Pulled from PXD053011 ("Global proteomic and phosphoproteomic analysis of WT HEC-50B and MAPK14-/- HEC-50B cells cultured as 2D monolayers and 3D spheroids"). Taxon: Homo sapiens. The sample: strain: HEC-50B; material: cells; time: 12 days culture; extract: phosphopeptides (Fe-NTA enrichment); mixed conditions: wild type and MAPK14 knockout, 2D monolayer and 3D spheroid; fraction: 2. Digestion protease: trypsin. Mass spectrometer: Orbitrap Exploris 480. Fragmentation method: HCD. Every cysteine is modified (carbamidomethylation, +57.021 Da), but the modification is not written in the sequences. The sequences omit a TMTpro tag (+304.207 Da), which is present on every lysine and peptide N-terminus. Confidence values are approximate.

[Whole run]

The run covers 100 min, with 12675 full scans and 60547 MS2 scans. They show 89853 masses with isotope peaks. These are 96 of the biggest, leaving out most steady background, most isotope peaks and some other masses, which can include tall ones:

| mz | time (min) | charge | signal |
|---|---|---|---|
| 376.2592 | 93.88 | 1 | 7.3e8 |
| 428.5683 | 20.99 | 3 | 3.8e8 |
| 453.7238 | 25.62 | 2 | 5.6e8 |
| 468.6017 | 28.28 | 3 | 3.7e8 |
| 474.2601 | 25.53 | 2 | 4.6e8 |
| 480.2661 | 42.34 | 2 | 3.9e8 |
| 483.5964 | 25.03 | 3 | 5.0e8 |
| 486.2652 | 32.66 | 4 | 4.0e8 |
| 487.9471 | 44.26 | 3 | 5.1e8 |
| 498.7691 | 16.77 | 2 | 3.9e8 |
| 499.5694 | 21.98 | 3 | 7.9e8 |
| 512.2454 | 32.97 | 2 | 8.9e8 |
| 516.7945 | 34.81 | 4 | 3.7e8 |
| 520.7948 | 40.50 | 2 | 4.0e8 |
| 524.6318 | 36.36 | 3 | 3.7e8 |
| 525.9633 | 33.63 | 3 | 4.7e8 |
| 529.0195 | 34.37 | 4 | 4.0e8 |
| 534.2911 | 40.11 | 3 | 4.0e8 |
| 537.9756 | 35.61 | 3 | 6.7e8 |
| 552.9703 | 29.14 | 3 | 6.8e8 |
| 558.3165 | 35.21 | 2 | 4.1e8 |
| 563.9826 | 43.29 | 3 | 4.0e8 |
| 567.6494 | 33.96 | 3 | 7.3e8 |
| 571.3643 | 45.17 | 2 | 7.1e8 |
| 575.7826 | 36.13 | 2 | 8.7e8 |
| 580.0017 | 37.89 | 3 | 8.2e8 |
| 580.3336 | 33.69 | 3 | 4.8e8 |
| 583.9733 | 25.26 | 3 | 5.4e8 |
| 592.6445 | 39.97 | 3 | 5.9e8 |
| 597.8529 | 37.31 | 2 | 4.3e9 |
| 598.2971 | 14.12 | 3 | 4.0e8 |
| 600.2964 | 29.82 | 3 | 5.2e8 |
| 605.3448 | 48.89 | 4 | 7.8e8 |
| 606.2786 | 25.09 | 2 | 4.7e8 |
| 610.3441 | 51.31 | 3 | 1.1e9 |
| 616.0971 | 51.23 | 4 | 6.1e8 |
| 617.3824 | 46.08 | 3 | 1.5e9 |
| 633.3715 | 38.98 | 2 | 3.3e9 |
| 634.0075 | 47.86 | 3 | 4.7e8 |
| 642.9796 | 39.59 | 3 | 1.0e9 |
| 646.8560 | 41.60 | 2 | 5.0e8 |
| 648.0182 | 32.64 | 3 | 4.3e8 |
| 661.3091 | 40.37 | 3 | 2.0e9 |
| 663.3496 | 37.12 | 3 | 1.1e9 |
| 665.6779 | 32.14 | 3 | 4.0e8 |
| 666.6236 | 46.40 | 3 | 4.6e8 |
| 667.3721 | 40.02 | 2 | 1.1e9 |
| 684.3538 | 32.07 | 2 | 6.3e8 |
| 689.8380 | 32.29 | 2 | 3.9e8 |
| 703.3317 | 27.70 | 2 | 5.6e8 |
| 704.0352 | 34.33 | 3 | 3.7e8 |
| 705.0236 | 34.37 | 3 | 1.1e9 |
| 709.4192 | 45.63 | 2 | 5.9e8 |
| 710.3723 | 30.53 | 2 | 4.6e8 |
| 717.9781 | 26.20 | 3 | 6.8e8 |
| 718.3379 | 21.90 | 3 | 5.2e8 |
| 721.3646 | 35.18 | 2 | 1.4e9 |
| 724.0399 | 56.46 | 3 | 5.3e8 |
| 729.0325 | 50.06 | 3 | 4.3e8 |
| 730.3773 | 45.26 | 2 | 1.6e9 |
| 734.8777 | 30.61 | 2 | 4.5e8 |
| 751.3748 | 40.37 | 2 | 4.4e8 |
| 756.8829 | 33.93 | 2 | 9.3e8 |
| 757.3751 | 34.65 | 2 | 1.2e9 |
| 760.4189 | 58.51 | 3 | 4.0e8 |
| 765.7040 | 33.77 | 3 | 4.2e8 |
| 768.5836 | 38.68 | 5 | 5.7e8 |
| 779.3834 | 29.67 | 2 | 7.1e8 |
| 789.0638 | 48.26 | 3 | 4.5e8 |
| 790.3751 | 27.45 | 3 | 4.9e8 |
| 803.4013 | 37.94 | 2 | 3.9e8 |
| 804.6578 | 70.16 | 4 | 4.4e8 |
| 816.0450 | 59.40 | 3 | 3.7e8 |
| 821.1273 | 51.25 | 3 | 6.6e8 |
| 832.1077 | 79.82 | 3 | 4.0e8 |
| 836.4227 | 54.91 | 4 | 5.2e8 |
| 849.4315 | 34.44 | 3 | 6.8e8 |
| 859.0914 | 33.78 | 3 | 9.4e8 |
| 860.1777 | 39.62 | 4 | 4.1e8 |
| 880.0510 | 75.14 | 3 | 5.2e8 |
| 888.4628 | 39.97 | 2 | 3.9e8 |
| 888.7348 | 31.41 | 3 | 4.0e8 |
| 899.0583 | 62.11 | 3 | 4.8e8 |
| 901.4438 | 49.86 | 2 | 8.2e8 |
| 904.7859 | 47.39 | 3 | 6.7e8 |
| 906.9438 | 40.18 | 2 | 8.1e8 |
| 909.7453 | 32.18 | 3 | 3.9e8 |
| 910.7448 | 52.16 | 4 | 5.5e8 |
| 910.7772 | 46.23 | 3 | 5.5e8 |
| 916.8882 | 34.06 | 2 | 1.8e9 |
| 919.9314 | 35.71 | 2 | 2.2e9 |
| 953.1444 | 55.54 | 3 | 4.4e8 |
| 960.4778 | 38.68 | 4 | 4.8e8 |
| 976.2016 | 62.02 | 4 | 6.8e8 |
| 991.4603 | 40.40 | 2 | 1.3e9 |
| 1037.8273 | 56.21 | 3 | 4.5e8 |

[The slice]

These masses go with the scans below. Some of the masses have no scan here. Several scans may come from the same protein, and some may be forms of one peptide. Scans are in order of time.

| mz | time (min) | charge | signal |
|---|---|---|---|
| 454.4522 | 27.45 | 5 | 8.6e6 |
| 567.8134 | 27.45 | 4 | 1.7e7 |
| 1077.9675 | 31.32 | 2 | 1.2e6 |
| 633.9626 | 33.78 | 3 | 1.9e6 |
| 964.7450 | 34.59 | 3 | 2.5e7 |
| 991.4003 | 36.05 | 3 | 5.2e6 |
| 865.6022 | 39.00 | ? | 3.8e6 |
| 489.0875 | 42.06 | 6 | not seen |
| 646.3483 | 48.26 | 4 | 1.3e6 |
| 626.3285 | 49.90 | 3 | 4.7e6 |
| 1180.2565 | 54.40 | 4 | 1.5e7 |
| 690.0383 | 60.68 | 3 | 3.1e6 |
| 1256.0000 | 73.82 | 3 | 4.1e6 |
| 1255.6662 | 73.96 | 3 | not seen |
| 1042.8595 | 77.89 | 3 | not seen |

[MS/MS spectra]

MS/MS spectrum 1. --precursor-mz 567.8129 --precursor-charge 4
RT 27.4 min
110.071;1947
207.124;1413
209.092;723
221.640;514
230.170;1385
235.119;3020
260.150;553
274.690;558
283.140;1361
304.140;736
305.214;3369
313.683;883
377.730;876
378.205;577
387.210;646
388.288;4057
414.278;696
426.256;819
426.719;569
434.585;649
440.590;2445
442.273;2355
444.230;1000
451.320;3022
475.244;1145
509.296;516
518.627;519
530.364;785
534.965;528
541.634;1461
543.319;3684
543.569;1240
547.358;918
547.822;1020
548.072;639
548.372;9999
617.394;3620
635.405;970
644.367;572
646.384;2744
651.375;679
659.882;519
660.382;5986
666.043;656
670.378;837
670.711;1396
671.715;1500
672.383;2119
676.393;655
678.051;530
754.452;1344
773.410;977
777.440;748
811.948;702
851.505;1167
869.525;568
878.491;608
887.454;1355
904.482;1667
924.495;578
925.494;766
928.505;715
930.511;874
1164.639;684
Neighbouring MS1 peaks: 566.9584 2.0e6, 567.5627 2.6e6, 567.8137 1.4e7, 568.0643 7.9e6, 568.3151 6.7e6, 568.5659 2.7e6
Assigned peaks: {"y1": 451.320, "y2": 548.372, "y2^2": 274.690, "y4^2": 426.719, "y5^2": 475.244, "b1": 442.273, "b1^2": 221.640, "b2": 543.319, "b3": 644.367, "b4": 773.410, "b4^2": 387.210, "b5": 887.454, "b5^2": 444.230, "b6^2": 660.382, "b6^3": 440.590, "b8^2": 777.440, "b8^3": 518.627, "y2-H2O": 530.364, "y3-H3PO4": 617.394, "y4-H3PO4": 754.452, "y4-H3PO4^2": 377.730, "y5-H3PO4": 851.505, "y5-H3PO4^2": 426.256, "b3-H2O^2": 313.683, "b4-H2O^2": 378.205, "b6-H2O^2": 651.375, "b9-H3PO4^2": 811.948, "a1": 414.278, "internal PH-CO": 207.124, "internal PH": 235.119, "internal ENK": 676.393, "Imm-H": 110.071, "tag ion": 305.214}
Top candidate: HTTENKPHS(+79.97)PK [very high, 99%]
Source protein: Protein PMS2CL (PMS2CL, Q68D20) (or a close relative)

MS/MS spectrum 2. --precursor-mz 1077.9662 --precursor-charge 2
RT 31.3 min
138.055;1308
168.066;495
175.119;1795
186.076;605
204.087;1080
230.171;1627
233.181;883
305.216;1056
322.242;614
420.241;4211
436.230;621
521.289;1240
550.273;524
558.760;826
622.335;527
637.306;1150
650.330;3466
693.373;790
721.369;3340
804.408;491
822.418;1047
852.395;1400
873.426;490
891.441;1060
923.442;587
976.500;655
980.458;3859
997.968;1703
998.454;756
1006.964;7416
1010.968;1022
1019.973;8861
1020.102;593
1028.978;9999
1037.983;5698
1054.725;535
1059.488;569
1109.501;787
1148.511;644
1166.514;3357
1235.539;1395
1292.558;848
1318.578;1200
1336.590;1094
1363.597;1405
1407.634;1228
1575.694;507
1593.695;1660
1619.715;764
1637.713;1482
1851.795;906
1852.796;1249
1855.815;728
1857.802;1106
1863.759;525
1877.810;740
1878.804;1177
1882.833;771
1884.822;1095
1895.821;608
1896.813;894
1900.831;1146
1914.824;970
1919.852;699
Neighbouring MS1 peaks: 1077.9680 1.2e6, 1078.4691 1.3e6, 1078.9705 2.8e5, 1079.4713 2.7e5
Assigned peaks: {"y1": 175.119, "y3": 436.230, "y4": 550.273, "y5": 637.306, "y7": 852.395, "y8": 923.442, "y9": 980.458, "y10": 1109.501, "y11": 1166.514, "b1": 420.241, "b2": 521.289, "b3": 650.330, "b4": 721.369, "b5": 822.418, "y11-H2O": 1148.511, "y12-H3PO4": 1235.539, "y13-H3PO4": 1336.590, "y14-H3PO4": 1407.634, "y16-H3PO4": 1637.713, "b5-H2O": 804.408, "b6-H3PO4": 891.441, "b16-H3PO4": 1882.833, "a3": 622.335, "a4": 693.373, "p-H3PO4^2": 1028.978, "tag ion": 305.216}
Top candidate: DTEATS(+79.97)GEGASQSNNFR [very high, 99%]
Source protein: Zinc finger protein 618 (ZNF618, Q5T7W0)

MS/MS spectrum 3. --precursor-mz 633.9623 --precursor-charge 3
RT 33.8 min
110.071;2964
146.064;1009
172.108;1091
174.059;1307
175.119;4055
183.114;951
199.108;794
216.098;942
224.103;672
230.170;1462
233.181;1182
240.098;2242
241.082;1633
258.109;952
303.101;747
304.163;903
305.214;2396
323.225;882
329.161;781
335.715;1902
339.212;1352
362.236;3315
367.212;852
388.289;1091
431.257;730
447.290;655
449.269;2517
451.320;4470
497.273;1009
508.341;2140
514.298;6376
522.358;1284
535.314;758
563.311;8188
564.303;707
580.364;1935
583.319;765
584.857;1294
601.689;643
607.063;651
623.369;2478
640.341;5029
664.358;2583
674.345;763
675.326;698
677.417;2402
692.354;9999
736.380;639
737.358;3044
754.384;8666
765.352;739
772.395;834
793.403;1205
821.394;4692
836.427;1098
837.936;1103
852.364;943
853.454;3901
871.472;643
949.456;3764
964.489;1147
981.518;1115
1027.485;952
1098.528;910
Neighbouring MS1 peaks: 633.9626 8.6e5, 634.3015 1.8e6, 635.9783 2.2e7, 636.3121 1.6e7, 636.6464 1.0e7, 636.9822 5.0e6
Assigned peaks: {"y1": 175.119, "y2": 304.163, "y4": 514.298, "y7": 852.364, "b1": 362.236, "b2": 449.269, "b3": 563.311, "b4": 692.354, "b5": 821.394, "b6": 949.456, "y4-NH3": 497.273, "y5-H3PO4": 583.319, "y6-H3PO4": 640.341, "y7-H3PO4": 754.384, "y8-H3PO4": 853.454, "y9-H3PO4": 981.518, "b2-H2O": 431.257, "b4-H2O": 674.345, "b4-NH3": 675.326, "a3": 535.314, "a4": 664.358, "a5": 793.403, "internal EQ-H2O": 240.098, "internal EQ": 258.109, "tag ion": 305.214}
Top candidate: GSNEEQVNGS(+79.97)PLER [very high, 99%]
Source protein: Zinc finger transcription factor Trps1 (TRPS1, Q9UHF7)

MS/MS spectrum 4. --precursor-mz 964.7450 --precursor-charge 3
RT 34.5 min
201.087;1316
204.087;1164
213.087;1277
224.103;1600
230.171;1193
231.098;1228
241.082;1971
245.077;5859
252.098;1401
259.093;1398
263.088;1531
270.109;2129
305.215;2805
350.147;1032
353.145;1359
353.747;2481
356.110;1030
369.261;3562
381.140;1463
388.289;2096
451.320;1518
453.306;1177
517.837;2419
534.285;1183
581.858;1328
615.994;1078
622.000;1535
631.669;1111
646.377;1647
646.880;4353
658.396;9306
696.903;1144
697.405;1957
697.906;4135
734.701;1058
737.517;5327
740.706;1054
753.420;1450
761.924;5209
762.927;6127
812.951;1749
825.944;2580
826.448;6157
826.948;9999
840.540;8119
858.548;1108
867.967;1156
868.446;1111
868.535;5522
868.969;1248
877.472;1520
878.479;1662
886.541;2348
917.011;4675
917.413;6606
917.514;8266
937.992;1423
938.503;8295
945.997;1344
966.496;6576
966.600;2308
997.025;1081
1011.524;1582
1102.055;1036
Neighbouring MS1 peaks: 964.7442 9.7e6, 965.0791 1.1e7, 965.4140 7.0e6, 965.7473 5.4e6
Assigned peaks: {"y2": 263.088, "b1": 737.517, "b1^2": 369.261, "b3^2": 453.306, "b5^2": 581.858, "b6^2": 646.377, "b7^2": 696.903, "b9^2": 825.944, "y2-H2O": 245.077, "tag ion": 305.215}
Top candidate: KPAQEETEETSS(+79.97)QES(+79.97)AEED [very low, 30%]; or KPAQEETEETS(+79.97)SQES(+79.97)AEED [very low, 20%]; or KPAQEETEETS(+79.97)S(+79.97)QESAEED [very low, 15%]; or KPAQEETEET(+79.97)SSQES(+79.97)AEED [very low, 10%]; or something unlisted [very low, 25%]
Source protein: High mobility group protein HMGI-C (HMGA2, P52926), if the peptide is right

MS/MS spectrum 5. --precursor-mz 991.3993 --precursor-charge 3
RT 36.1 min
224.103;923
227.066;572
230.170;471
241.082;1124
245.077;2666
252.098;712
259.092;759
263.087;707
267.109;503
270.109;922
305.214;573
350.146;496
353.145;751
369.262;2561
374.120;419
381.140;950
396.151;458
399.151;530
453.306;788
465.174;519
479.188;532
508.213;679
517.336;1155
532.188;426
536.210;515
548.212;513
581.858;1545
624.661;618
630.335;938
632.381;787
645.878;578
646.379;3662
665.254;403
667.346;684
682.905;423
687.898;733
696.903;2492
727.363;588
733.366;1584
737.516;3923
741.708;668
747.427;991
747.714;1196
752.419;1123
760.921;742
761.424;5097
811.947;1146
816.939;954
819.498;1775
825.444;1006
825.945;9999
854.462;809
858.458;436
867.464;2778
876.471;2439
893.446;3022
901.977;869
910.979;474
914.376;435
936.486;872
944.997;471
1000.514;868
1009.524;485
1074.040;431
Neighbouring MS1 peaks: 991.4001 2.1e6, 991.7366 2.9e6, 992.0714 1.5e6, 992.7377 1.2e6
Assigned peaks: {"y2": 263.087, "b1": 737.516, "b1^2": 369.262, "b3^2": 453.306, "b4^2": 517.336, "b5^2": 581.858, "b6^2": 646.379, "b7^2": 696.903, "b8^2": 761.424, "b9^2": 825.945, "b10^2": 876.471, "y2-H2O": 245.077, "y3-H2O": 374.120, "y5-H3PO4": 532.188, "b7-H2O^2": 687.898, "b8-H2O^2": 752.419, "b9-H2O^2": 816.939, "b10-H2O^2": 867.464, "b11-H3PO4^2": 910.979, "internal EE-H2O": 241.082, "internal EE": 259.092, "tag ion": 305.214}
Top candidate: KPAQEETEETS(+79.97)S(+79.97)QES(+79.97)AEED [low, 45%]; or KPAQEETEET(+79.97)SS(+79.97)QES(+79.97)AEED [very low, 35%]; or KPAQEET(+79.97)EETSS(+79.97)QES(+79.97)AEED [very low, 5%]
Source protein: High mobility group protein HMGI-C (HMGA2, P52926)

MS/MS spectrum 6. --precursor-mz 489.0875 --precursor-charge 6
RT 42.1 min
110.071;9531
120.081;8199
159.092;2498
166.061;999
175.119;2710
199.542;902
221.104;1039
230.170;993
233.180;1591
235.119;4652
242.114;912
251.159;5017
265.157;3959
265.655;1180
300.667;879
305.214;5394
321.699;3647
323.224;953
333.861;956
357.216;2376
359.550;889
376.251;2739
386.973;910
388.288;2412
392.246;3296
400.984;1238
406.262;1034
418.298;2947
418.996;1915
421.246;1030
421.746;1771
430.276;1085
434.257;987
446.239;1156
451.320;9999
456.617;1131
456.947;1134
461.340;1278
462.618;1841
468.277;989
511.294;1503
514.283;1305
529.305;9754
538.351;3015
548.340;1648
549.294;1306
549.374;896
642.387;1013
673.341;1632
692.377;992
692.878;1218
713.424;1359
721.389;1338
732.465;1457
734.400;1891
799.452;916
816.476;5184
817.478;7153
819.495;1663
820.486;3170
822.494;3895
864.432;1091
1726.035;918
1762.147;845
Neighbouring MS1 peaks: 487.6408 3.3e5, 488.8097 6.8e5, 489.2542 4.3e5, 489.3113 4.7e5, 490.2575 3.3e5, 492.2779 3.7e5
Assigned peaks: {"y1": 451.320, "y2": 538.351, "b1": 392.246, "b2": 529.305, "b2^2": 265.157, "b3": 642.387, "b3^2": 321.699, "b4": 713.424, "b4^2": 357.216, "b5^2": 421.246, "b6^2": 514.283, "y9-NH3^2": 692.377, "b2-H2O": 511.294, "internal PH": 235.119, "Imm-H": 110.071, "Imm-F": 120.081, "Imm-W": 159.092, "tag ion": 305.214, "y9-NH3^2 13C": 692.878}
Top candidate: SHIAQWS(+79.97)PHTPPRHNFNSK [moderate, 70%]; or SHIAQWSPHT(+79.97)PPRHNFNSK [very low, 30%]
Source protein: Interleukin-6 receptor subunit beta (IL6ST, P40189)

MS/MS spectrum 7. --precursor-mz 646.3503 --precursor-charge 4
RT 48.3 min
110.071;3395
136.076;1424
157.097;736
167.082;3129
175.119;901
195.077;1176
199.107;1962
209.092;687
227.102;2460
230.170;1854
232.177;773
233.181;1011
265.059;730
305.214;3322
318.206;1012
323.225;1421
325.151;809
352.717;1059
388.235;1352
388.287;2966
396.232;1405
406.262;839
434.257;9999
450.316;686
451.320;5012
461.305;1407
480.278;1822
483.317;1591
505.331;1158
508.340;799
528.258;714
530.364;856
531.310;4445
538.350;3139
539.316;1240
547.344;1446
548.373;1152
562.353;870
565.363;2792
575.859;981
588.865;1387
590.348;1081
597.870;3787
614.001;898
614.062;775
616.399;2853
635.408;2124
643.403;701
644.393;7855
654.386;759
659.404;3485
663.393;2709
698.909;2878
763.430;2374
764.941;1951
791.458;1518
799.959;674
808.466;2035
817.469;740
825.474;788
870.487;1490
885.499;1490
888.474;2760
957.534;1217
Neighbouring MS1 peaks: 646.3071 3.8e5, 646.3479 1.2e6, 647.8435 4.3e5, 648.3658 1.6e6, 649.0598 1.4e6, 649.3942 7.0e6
Assigned peaks: {"y1": 451.320, "y2": 538.350, "y3": 635.408, "y3^2": 318.206, "b3^2": 483.317, "b5^2": 547.344, "b6^2": 597.870, "b7^2": 663.393, "b8^2": 698.909, "b9^2": 763.430, "y4-H3PO4^2": 352.717, "y5-H3PO4^2": 388.235, "y7-H3PO4^2": 480.278, "b6-H2O^2": 588.865, "b7-H2O^2": 654.386, "tag ion": 305.214}
Top candidate: KIDAGTMAEPSAS(+79.97)PSK [very high, 98%]
Source protein: Uncharacterized protein C9orf40 (C9orf40, Q8IXQ3)

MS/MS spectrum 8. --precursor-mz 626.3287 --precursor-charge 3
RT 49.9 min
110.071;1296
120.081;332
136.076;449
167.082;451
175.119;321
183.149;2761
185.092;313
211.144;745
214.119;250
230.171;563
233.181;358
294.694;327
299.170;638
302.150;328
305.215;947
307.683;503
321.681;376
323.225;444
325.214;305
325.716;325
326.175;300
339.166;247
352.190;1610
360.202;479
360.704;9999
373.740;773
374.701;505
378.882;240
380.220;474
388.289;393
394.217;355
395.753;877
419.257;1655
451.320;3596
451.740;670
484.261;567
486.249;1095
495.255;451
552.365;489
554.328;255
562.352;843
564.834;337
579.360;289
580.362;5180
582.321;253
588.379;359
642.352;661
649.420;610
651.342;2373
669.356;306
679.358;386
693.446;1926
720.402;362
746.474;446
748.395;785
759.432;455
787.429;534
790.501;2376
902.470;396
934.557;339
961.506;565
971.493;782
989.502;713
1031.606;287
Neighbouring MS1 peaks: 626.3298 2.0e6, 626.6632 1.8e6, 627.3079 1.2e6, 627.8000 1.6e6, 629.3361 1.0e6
Assigned peaks: {"y1": 451.320, "y2": 580.362, "y3": 693.446, "y4": 790.501, "y4^2": 395.753, "y6": 934.557, "y7": 1031.606, "y8^2": 564.834, "b1": 419.257, "b2": 582.321, "y2-H2O": 562.352, "b3-H3PO4": 651.342, "b4-H3PO4": 748.395, "b6-H3PO4": 902.470, "b7-H3PO4": 989.502, "a2": 554.328, "internal PPGS": 339.166, "Imm-Y": 136.076, "tag ion": 305.215}
Top candidate: NYS(+79.97)PPGSPIEK [very high, 99%]
Source protein: Zinc finger transcription factor Trps1 (TRPS1, Q9UHF7)

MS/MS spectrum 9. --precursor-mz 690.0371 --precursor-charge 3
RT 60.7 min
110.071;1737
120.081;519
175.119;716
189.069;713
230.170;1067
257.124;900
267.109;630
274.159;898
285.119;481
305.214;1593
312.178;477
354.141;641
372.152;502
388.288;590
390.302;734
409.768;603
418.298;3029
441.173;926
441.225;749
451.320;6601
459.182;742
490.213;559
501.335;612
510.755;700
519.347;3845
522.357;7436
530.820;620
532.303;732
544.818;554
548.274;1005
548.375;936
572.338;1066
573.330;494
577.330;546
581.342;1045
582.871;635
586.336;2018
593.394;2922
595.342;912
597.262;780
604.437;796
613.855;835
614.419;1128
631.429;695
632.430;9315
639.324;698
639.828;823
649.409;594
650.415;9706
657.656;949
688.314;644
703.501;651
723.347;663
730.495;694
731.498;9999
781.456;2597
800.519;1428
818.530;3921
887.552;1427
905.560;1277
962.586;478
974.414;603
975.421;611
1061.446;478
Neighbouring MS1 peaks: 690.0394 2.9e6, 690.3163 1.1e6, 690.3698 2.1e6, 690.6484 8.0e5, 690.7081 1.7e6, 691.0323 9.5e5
Assigned peaks: {"y1": 451.320, "y2": 522.357, "y3": 593.394, "y4": 650.415, "y5": 781.456, "b1": 418.298, "b2": 519.347, "b3": 632.430, "b4": 731.498, "b5": 818.530, "b6": 905.560, "b7": 962.586, "b2-H2O": 501.335, "b3-H2O": 614.419, "b5-H2O": 800.519, "b6-H2O": 887.552, "a1": 390.302, "a3": 604.437, "a4": 703.501, "internal MG": 189.069, "tag ion": 305.214}
Top candidate: ITLVSSGS(+79.97)GTMGAAK [high, 90%]; or ITLVSSGSGT(+79.97)MGAAK [very low, 5%]
Source protein: Flotillin-1 (FLOT1, O75955)

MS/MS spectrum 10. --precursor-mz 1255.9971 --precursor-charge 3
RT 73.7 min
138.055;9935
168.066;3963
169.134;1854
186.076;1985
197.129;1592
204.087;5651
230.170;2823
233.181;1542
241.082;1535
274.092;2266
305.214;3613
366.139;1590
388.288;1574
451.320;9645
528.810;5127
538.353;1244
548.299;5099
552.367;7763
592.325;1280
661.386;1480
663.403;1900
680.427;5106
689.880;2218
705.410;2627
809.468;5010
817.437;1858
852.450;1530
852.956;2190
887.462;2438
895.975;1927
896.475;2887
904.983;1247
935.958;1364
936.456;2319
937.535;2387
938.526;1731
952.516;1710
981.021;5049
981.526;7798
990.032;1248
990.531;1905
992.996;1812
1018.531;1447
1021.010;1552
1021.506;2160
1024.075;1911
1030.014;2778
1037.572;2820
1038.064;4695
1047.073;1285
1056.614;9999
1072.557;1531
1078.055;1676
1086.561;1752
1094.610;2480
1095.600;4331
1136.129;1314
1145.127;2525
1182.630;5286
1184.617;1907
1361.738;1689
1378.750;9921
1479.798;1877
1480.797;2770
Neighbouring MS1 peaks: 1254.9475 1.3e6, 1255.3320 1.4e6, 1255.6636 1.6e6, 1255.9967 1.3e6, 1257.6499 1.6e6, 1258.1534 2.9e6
Assigned peaks: {"y1": 451.320, "y2": 552.367, "y3": 680.427, "y4": 809.468, "y5": 937.535, "y7": 1095.600, "y8": 1182.630, "y10": 1378.750, "y10^2": 689.880, "y11": 1479.798, "b3": 548.299, "b4": 661.386, "b17^2": 1030.014, "b18^2": 1086.561, "y3-NH3": 663.403, "b8-H3PO4": 1056.614, "b8-H3PO4^2": 528.810, "b14-H3PO4^2": 852.450, "b15-H3PO4^2": 895.975, "b15-H2O^2": 935.958, "b15-NH3^2": 936.456, "b16-H3PO4^2": 952.516, "b16-NH3^2": 992.996, "b17-H3PO4^2": 981.021, "b17-H2O^2": 1021.010, "b17-NH3^2": 1021.506, "b18-H3PO4^2": 1037.572, "b20-H2O^2": 1184.617, "internal PV-CO": 169.134, "internal PV": 197.129, "tag ion": 305.214, "b14-H3PO4^2 13C": 852.956, "b15-H3PO4^2 13C": 896.475, "b17-H3PO4^2 13C": 981.526, "y11 13C": 1480.797}
Top candidate: GADILRGS(+79.97)PSYTQASLGLLTPVSGTQEQTK isolated at M+2 [very high, 98%]
Source protein: Zinc finger transcription factor Trps1 (TRPS1, Q9UHF7)

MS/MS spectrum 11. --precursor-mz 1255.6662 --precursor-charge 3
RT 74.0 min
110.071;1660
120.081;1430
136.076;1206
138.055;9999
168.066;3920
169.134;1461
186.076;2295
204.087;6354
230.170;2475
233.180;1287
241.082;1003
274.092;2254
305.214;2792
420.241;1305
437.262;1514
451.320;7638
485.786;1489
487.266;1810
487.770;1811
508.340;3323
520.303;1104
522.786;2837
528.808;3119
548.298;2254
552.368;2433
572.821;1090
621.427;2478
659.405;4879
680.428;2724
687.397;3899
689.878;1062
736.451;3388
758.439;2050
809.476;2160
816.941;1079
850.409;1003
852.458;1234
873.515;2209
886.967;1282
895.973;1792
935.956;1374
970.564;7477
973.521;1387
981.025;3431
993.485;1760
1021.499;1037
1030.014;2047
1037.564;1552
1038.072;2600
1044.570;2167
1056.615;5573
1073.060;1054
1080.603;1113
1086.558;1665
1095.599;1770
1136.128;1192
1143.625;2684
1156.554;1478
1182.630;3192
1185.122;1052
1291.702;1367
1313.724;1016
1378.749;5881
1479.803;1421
Assigned peaks: {"y1": 451.320, "y2": 552.368, "y3": 680.428, "y4": 809.476, "y7": 1095.599, "y8": 1182.630, "y10": 1378.749, "y10^2": 689.878, "y11": 1479.803, "b3": 548.298, "b17^2": 1030.014, "b18^2": 1086.558, "b7-NH3": 970.564, "b7-NH3^2": 485.786, "b8-H3PO4": 1056.615, "b8-H3PO4^2": 528.808, "b13-H3PO4^2": 816.941, "b14-H3PO4^2": 852.458, "b15-H3PO4^2": 895.973, "b15-H2O^2": 935.956, "b17-H3PO4^2": 981.025, "b17-NH3^2": 1021.499, "b18-H3PO4^2": 1037.564, "a3": 520.303, "Imm-Y": 136.076, "tag ion": 305.214, "b18-H3PO4^2 13C": 1038.072}
Top candidate: GADILRGS(+79.97)PSYTQASLGLLTPVSGTQEQTK isolated at M+1 [very high, 98%]
Source protein: Zinc finger transcription factor Trps1 (TRPS1, Q9UHF7)

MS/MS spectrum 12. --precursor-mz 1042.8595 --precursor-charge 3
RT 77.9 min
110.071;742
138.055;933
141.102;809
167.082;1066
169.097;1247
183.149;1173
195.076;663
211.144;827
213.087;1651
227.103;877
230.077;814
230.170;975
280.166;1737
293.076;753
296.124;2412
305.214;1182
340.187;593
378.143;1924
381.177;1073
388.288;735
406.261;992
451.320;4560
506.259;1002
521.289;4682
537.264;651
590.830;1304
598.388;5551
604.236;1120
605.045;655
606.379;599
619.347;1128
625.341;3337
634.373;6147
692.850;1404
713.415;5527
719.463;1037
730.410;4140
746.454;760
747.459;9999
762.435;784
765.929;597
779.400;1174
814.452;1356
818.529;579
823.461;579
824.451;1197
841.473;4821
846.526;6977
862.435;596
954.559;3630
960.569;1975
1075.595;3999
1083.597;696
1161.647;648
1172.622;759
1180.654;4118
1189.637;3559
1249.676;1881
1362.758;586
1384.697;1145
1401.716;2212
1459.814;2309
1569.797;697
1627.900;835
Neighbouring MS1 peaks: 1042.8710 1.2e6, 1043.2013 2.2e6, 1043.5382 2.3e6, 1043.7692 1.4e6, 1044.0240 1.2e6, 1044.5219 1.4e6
Assigned peaks: {"y1": 451.320, "y2": 598.388, "y3": 713.415, "y4": 841.473, "y5": 954.559, "y6": 1083.597, "y7": 1180.654, "y7^2": 590.830, "y10^2": 779.400, "b1": 406.261, "b2": 521.289, "b3": 634.373, "b4": 747.459, "b5": 846.526, "b6": 960.569, "b7": 1075.595, "b8": 1189.637, "b10": 1401.716, "b12": 1569.797, "y4-H2O": 823.461, "y4-NH3": 824.451, "y8-H3PO4": 1249.676, "y8-H3PO4^2": 625.341, "y9-H3PO4": 1362.758, "y10-H3PO4": 1459.814, "y10-H3PO4^2": 730.410, "y11-H3PO4^2": 765.929, "y12-H3PO4": 1627.900, "y12-H3PO4^2": 814.452, "b8-NH3": 1172.622, "b10-NH3": 1384.697, "a3": 606.379, "a4": 719.463, "a5": 818.529, "a8": 1161.647, "internal PA-CO": 141.102, "internal PA": 169.097, "internal PL-CO": 183.149, "internal PL": 211.144, "internal PD": 213.087, "internal PE": 227.103, "internal ND": 230.077, "internal PEL": 340.187, "internal PLS(+79.97)": 378.143, "internal PDPA": 381.177, "internal PLS(+79.97)PE": 604.236, "tag ion": 305.214}
Top candidate: TDLLVNDNPDPAPLS(+79.97)PELQDFK [high, 90%]
Source protein: Zinc finger transcription factor Trps1 (TRPS1, Q9UHF7)

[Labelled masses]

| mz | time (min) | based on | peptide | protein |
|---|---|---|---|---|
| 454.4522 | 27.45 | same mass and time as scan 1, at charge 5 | HTTENKPHS(+79.97)PK | PMS2CL (or a close relative) |
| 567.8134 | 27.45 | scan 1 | HTTENKPHS(+79.97)PK | PMS2CL (or a close relative) |
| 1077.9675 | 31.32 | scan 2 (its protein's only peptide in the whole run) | DTEATS(+79.97)GEGASQSNNFR | ZNF618 (rests on one peptide) |
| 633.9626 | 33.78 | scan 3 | GSNEEQVNGS(+79.97)PLER | TRPS1 |
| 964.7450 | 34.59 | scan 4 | KPAQEETEETSS(+79.97)QES(+79.97)AEED (only a guess) | HMGA2, if the peptide is right |
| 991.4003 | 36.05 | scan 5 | KPAQEETEETS(+79.97)S(+79.97)QES(+79.97)AEED (site uncertain) | HMGA2 |
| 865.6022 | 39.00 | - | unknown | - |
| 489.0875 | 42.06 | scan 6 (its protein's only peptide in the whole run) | SHIAQWS(+79.97)PHTPPRHNFNSK (site uncertain) | IL6ST (rests on one peptide) |
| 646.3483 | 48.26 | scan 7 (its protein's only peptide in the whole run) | KIDAGTMAEPSAS(+79.97)PSK | C9orf40 (rests on one peptide) |
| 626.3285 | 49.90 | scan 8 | NYS(+79.97)PPGSPIEK | TRPS1 |
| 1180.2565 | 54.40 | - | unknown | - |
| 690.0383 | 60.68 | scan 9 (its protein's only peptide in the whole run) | ITLVSSGS(+79.97)GTMGAAK (site uncertain) | FLOT1 (rests on one peptide) |
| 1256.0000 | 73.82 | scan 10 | GADILRGS(+79.97)PSYTQASLGLLTPVSGTQEQTK isolated at M+2 | TRPS1 |
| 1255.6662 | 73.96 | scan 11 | GADILRGS(+79.97)PSYTQASLGLLTPVSGTQEQTK isolated at M+1 | TRPS1 |
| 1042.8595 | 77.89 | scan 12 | TDLLVNDNPDPAPLS(+79.97)PELQDFK | TRPS1 |

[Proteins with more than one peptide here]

- Scans 3, 8, 10, 11 and 12: 4 peptides of Zinc finger transcription factor Trps1 (TRPS1, Q9UHF7). These scans cover residues 202-223, 796-825, 969-982 and 1079-1089 of its 1281 residues.